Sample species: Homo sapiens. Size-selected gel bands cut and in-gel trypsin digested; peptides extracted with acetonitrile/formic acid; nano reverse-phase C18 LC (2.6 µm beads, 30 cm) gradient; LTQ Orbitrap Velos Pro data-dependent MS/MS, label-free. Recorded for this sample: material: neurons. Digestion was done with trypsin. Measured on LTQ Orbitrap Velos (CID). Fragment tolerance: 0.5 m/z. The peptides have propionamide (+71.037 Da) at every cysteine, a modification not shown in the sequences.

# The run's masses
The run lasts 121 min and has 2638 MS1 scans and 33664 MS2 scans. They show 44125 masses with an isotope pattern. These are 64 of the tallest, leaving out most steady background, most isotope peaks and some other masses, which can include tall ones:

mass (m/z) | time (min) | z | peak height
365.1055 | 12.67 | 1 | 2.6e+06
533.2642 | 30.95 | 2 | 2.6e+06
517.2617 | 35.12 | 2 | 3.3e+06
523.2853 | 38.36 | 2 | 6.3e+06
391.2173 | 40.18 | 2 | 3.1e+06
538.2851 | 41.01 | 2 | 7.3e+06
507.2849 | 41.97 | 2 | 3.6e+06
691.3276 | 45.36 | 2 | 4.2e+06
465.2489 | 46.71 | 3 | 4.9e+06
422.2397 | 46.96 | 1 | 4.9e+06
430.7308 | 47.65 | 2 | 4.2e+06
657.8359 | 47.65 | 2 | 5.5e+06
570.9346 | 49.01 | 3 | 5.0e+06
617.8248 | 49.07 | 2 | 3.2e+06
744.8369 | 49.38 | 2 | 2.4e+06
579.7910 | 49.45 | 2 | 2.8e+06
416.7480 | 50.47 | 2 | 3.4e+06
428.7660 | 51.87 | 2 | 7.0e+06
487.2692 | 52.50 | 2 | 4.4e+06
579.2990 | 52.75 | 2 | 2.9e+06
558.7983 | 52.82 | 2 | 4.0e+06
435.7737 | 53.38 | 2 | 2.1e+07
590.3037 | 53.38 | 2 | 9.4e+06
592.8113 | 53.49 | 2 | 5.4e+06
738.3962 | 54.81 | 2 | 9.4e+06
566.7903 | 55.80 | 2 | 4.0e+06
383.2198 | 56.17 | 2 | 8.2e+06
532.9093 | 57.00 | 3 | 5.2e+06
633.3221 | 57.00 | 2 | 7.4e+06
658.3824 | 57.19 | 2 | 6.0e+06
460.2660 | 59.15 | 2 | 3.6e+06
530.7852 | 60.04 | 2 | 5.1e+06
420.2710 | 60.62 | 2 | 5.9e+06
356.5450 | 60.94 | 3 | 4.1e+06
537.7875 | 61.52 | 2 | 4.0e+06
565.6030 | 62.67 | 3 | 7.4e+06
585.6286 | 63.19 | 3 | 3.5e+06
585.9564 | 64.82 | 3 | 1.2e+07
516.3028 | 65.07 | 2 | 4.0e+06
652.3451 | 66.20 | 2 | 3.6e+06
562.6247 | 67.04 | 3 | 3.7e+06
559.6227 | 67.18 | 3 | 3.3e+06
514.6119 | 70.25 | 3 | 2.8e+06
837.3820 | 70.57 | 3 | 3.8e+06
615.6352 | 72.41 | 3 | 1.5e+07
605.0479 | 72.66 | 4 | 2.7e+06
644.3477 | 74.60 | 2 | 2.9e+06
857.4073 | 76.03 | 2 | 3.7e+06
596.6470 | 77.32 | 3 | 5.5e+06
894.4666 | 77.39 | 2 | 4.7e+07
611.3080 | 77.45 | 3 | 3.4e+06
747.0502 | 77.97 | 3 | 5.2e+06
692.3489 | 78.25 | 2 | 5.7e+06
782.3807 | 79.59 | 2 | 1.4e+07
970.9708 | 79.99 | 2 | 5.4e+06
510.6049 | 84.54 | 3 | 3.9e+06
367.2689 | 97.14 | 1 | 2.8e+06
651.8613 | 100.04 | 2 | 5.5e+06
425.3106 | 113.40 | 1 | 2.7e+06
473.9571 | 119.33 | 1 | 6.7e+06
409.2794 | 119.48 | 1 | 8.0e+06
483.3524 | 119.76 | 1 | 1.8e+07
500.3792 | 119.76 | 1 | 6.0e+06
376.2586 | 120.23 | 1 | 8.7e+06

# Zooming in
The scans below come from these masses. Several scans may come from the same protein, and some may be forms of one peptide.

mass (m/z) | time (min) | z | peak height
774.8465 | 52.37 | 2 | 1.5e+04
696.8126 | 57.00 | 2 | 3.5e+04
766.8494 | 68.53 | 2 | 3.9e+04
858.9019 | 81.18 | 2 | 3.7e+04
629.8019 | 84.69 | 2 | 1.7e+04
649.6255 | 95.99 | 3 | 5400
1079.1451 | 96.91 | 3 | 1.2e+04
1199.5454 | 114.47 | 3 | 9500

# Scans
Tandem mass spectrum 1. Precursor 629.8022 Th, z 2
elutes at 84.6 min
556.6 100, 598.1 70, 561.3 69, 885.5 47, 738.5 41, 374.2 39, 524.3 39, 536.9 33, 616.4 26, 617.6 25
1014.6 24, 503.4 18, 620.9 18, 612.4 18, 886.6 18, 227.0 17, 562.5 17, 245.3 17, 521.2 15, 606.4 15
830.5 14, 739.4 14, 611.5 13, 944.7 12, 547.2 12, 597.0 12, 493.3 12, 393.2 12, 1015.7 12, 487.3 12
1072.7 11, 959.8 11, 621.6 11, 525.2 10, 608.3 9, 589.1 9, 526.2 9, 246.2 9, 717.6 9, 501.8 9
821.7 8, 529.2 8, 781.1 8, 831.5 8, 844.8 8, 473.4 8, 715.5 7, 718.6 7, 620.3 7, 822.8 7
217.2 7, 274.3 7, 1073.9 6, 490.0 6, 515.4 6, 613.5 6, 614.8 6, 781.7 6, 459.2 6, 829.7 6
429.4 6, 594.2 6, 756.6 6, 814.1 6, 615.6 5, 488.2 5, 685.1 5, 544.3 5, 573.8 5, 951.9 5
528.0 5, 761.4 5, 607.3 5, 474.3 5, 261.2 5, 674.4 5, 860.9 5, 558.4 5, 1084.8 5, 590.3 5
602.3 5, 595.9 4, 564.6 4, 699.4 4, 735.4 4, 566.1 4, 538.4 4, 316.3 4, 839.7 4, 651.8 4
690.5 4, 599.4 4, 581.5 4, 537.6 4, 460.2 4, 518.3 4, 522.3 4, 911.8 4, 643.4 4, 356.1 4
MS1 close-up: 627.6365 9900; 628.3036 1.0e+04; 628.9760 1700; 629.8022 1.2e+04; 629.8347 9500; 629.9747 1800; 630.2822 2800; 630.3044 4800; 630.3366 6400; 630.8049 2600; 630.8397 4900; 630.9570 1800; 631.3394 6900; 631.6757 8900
Potential peptides:
1. FPEFLTMM[+15.9949]AR (confidence 0.90)
2. FPEFLTM[+15.9949]MAR (confidence 0.10)
The peaks do not settle the modification site.
Marked peaks (first sequence): y2 +AR at 246.2, y3 +M[+15.9949] at 393.2, y4 +M at 524.3, y6 +LT at 738.5, y7 +F at 885.5, y8 +E at 1014.6, y9^2 +P at 556.6, b2 +FP at 245.3, b3 +E at 374.2, b4 +F at 521.2, b6 +LT at 735.4, y5-NH3 at 608.3, b4-H2O at 503.4, b5-H2O at 616.4, a2 at 217.2, a4 at 493.3, a5 at 606.4, precursor-H2O^2 at 620.9, b4+i at 522.3, y4+i at 525.2, y6+i at 739.4, y7+i at 886.6, y8+i at 1015.7

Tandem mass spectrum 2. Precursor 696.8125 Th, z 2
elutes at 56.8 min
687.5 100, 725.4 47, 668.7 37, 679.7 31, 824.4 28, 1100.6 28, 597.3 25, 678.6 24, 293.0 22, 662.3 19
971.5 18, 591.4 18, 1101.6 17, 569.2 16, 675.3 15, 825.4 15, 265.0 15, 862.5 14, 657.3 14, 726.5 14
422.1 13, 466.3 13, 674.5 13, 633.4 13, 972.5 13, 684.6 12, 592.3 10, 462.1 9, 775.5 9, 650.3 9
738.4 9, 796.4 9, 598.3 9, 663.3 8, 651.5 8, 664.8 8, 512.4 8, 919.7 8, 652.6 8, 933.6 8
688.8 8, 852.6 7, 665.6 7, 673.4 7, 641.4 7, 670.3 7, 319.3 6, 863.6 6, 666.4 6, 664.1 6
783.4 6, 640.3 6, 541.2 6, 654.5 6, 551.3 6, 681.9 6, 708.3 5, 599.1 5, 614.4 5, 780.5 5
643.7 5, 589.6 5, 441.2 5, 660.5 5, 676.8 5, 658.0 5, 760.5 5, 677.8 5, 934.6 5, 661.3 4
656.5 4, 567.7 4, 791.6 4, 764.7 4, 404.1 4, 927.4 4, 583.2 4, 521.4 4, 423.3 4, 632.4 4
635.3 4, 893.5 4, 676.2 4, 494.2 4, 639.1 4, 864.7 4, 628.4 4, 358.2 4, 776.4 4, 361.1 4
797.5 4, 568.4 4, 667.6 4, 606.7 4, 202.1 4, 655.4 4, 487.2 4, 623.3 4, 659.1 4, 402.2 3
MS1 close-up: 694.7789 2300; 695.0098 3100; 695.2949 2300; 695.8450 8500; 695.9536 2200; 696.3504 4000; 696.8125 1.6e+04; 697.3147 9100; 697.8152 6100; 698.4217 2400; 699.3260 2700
Potential peptides:
1. YEEFVQMM[+15.9949]TAK (confidence 0.98)
Marked peaks: y3 +TAK at 319.3, y4 +M[+15.9949] at 466.3, y5 +M at 597.3, y6 +Q at 725.4, y7 +V at 824.4, y8 +F at 971.5, y9 +E at 1100.6, b2 +YE at 293.0, b3 +E at 422.1, b4 +F at 569.2, b6 +VQ at 796.4, b7 +M at 927.4, y6-NH3 at 708.3, b3-H2O at 404.1, b5-H2O at 650.3, a2 at 265.0, a4 at 541.2, a5 at 640.3, precursor-H2O^2 at 687.5, b3+i at 423.3, y5+i at 598.3, y6+i at 726.5, b6+i at 797.5, y7+i at 825.4, y8+i at 972.5, y9+i at 1101.6

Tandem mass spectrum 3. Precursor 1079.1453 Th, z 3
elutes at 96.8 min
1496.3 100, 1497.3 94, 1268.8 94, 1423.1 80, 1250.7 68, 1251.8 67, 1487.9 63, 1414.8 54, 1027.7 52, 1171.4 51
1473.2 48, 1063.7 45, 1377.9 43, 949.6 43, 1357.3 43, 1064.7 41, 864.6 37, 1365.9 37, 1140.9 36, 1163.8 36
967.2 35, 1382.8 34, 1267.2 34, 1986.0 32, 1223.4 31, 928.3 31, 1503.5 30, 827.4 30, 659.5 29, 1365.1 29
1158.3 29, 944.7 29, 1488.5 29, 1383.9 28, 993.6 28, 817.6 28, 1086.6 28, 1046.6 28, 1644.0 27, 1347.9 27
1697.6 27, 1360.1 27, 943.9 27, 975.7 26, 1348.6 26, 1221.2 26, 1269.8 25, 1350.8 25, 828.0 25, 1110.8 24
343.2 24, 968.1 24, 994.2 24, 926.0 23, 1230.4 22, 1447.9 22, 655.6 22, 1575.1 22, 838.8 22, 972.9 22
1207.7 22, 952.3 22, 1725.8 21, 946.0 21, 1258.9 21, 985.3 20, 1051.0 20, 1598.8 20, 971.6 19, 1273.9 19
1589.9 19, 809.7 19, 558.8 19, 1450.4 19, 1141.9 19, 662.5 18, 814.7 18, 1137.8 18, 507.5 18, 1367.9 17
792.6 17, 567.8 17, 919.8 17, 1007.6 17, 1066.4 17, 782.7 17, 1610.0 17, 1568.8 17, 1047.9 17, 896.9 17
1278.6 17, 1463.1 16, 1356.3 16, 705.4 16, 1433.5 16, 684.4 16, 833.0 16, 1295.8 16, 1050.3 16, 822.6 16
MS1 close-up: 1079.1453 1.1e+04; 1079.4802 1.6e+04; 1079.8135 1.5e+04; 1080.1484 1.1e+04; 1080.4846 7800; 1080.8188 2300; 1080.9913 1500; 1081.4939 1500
Potential peptides:
1. SLGQNPTEAELQDM[+15.9949]INEVDADGNGTIDFPE (confidence 0.90)
Marked peaks: y4 at 507.5, y9 at 949.6, y12 +DAD at 1250.7, b10 at 1027.7, b11 +L at 1140.9, b12 +Q at 1268.8, b15 +DM[+15.9949]I at 1644.0, b15^2 at 822.6, b18 +NEV at 1986.0, b18^2 at 993.6, b20^2 +DA at 1086.6, b28^2 at 1496.3, b22-H2O^2 at 1163.8, b26-H2O^2 at 1356.3, b11+i at 1141.9, y12+i at 1251.8, b12+i at 1269.8

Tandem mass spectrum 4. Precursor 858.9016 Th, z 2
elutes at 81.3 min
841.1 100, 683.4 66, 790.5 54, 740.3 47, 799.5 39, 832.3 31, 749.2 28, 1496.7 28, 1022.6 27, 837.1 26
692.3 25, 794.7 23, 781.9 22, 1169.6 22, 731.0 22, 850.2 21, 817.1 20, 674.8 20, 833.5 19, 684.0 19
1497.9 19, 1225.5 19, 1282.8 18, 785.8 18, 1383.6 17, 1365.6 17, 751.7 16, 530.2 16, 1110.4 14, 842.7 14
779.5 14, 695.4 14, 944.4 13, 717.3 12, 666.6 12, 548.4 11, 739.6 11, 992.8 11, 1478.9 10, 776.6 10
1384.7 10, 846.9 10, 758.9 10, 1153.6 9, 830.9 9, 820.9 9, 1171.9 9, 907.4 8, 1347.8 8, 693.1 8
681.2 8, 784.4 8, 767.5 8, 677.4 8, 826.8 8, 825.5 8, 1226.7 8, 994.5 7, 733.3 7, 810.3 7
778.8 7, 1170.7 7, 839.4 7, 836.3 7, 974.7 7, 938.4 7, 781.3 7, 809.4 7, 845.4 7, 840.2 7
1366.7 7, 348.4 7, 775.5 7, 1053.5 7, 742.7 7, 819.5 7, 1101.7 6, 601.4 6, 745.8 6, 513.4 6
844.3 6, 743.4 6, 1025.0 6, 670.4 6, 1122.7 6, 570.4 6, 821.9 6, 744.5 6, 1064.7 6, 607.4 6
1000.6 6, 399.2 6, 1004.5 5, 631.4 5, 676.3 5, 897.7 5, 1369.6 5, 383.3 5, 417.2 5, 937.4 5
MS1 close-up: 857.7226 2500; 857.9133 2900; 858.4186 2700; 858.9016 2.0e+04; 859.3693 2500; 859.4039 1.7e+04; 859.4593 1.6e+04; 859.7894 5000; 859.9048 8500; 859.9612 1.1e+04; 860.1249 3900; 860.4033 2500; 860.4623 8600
Potential peptides:
1. EAFSLFDKDGDGTITT (confidence 0.99)
Marked peaks: y6 at 607.4, y8 +DG at 779.5, y9 +K at 907.4, y10 +D at 1022.6, y11 +F at 1169.6, y13 +SL at 1369.6, y14^2 +F at 758.9, y15^2 +A at 794.7, b5 at 548.4, b6 +F at 695.4, b7 +D at 810.3, b8 +K at 938.4, b9 +D at 1053.5, b10 +G at 1110.4, b11 +D at 1225.5, b13 +GT at 1383.6, b13^2 at 692.3, b14 +I at 1496.7, b15^2 +T at 799.5, y10-H2O at 1004.5, b5-H2O at 530.2, b6-H2O at 677.4, b13-H2O at 1365.6, b13-H2O^2 at 683.4, b15-H2O^2 at 790.5, precursor-H2O^2 at 850.2, y11+i at 1170.7, b11+i at 1226.7, b13+i at 1384.7

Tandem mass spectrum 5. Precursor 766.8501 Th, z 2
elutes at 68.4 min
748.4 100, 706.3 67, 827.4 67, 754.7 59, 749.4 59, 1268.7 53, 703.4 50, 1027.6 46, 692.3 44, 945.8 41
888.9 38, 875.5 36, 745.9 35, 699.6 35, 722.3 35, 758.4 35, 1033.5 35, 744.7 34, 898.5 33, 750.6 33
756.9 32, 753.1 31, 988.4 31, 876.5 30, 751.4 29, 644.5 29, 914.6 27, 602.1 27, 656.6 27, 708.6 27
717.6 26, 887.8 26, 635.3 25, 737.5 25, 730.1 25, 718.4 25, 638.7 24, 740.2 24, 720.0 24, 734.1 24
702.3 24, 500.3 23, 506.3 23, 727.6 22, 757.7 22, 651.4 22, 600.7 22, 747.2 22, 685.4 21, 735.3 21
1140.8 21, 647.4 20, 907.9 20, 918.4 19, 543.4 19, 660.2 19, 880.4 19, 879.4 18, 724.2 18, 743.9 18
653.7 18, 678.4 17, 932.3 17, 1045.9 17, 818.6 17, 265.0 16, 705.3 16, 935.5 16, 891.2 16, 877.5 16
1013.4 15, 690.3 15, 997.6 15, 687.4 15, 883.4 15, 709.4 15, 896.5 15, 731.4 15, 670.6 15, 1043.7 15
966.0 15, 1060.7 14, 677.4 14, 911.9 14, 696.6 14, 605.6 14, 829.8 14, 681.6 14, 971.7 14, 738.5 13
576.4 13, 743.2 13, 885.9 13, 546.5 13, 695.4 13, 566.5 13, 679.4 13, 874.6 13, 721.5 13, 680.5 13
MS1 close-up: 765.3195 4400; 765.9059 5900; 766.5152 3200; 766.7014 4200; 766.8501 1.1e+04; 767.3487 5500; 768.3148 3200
Potential peptides:
1. SLGQNPTEAELQDM (confidence 0.55)
Marked peaks: y4 at 506.3, y5 +E at 635.3, y6 +A at 706.3, y9 +PTE at 1033.5, b5 at 500.3, b8 +PTE at 827.4, b9 +A at 898.5, b10 +E at 1027.6, b12 +LQ at 1268.7

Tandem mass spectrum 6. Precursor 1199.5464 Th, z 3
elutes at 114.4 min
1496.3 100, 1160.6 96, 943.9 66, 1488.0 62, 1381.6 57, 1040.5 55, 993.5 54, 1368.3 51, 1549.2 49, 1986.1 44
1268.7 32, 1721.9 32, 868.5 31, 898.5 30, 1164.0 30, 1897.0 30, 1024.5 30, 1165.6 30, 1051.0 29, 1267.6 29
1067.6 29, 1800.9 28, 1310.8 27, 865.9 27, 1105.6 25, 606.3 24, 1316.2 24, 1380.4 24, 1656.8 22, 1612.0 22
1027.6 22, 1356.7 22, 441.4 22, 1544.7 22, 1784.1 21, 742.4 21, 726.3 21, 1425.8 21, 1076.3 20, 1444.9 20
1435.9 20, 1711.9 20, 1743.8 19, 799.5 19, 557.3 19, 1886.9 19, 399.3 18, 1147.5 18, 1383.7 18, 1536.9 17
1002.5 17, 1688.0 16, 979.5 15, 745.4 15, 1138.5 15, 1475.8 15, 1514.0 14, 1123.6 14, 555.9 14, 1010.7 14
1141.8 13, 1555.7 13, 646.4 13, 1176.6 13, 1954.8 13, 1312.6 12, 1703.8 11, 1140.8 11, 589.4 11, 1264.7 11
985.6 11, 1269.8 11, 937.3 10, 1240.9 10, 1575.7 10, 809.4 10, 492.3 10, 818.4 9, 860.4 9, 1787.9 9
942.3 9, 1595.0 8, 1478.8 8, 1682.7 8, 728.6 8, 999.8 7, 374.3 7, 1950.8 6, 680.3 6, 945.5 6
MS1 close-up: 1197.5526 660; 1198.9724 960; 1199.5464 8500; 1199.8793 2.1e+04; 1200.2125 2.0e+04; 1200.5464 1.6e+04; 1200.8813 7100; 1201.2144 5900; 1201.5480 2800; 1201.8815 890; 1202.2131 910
Compared with scan 3, this peptide measures about 361.20 Da heavier. Recurring here: that scan's b10, b11, b12, b18, b18^2 and b28^2. Shifted by that mass: scan 3's y4 to 868.5 (y7 here), y9 to 1310.8 (y12 here).
Potential peptides:
1. SLGQNPTEAELQDM[+15.9949]INEVDADGNGTIDFPEFLT (confidence 0.90)
Marked peaks: y5 at 606.3, y7 +DF at 868.5, y12 at 1310.8, y13 +D at 1425.8, b9 at 898.5, b10 +E at 1027.6, b11 +L at 1140.8, b12 +Q at 1268.7, b13 +D at 1383.7, b17 at 1886.9, b17^2 at 943.9, b18 +V at 1986.1, b18^2 at 993.5, b19^2 +D at 1051.0, b28^2 at 1496.3, b29^2 +P at 1544.7, b31^2 +EF at 1682.7, y14-H2O at 1478.8, b7-H2O at 680.3, b8-H2O at 809.4, b11-NH3 at 1123.6, a8 at 799.5, b12+i at 1269.8

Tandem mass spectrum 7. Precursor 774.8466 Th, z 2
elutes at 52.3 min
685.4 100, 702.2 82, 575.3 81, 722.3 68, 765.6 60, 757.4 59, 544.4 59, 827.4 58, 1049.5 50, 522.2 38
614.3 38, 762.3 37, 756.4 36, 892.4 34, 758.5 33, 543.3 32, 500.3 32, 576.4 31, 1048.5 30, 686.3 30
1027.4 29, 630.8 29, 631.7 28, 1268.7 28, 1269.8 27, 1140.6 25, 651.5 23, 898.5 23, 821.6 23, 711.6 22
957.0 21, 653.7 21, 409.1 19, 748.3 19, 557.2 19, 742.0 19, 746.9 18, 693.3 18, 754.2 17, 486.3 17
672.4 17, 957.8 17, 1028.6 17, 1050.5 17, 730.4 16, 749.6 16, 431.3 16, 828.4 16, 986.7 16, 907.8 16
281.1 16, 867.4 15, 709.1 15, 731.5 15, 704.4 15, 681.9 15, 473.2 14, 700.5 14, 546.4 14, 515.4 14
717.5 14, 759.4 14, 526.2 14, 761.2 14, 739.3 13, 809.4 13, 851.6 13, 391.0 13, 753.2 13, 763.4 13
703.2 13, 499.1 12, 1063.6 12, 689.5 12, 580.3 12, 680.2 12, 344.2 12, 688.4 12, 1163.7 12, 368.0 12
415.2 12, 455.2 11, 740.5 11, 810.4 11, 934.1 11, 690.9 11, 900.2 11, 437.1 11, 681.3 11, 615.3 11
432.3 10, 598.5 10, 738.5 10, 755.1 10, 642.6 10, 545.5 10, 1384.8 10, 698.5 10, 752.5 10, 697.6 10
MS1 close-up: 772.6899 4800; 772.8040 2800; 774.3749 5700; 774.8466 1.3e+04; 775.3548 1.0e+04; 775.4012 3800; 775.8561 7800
Relative to scan 3, the neutral mass is about 1686.74 Da lighter. The peaks in common include scan 3's b10, b11 and b12.
Potential peptides:
1. SLGQNPTEAELQDM[+15.9949] (confidence 0.99)
Marked peaks: y2 +DM[+15.9949] at 281.1, y3 +Q at 409.1, y4 +L at 522.2, y6 +AE at 722.3, y9 +PTE at 1049.5, b5 at 500.3, b8 +PTE at 827.4, b9 +A at 898.5, b10 +E at 1027.4, b11 +L at 1140.6, b12 +Q at 1268.7, b6-NH3 at 580.3, b8-H2O at 809.4, precursor-H2O^2 at 765.6, b8+i at 828.4, b10+i at 1028.6, y9+i at 1050.5, b12+i at 1269.8

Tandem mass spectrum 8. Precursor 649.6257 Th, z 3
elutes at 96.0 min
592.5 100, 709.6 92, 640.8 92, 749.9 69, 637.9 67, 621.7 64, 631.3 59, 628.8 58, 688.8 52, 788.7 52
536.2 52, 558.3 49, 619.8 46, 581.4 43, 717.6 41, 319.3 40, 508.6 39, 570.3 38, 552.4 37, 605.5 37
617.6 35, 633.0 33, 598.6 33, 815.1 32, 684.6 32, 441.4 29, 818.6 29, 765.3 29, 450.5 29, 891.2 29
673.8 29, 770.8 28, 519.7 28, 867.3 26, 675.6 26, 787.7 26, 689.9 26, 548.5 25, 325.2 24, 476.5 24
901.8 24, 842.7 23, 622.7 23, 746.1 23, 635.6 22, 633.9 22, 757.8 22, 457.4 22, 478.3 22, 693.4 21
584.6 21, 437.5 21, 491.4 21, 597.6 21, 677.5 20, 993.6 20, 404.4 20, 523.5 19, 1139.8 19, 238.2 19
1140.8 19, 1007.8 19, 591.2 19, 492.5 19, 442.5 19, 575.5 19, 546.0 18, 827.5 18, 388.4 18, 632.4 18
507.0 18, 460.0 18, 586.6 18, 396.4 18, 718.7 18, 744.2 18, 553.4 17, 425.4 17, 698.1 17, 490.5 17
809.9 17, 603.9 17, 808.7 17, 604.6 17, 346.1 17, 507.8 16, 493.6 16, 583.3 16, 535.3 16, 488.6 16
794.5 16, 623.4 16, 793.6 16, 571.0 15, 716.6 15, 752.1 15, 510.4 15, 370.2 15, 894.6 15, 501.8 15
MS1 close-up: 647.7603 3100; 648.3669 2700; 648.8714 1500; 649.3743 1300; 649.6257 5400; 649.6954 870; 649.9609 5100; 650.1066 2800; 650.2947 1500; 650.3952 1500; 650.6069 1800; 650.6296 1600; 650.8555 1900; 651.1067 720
Potential peptides:
1. GDGQVNYEEFVQMMTAK (confidence 0.75)
Marked peaks: y3 +TAK at 319.3, y4 +M at 450.5, y5 +M at 581.4, y6 +Q at 709.6, y8^2 +FV at 478.3, y11^2 +YEE at 688.8, y12^2 +N at 746.1, b5 at 457.4, b10^2 at 570.3, b11^2 +V at 619.8, b14^2 +QMM at 815.1

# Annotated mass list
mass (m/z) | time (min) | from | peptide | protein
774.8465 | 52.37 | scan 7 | SLGQNPTEAELQDM[+15.9949] | CALM1
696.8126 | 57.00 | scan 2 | YEEFVQMM[+15.9949]TAK | CALM1
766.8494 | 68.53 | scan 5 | SLGQNPTEAELQDM (uncertain) | CALM1, if the peptide is right
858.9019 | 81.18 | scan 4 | EAFSLFDKDGDGTITT | CALM1
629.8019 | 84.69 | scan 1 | FPEFLTMM[+15.9949]AR (site uncertain) | CALM1
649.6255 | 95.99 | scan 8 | GDGQVNYEEFVQMMTAK (uncertain) | CALM1, if the peptide is right
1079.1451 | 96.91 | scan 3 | SLGQNPTEAELQDM[+15.9949]INEVDADGNGTIDFPE | CALM1
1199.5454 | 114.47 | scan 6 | SLGQNPTEAELQDM[+15.9949]INEVDADGNGTIDFPEFLT | CALM1

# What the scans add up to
- Scans 1, 2, 3, 4, 6 and 7: 6 peptides of Calmodulin-1 (CALM1, P0DP23). These scans cover residues 15-30, 39-75 and 139-149 of its 149 residues. Scans 5 and 8 may belong here too.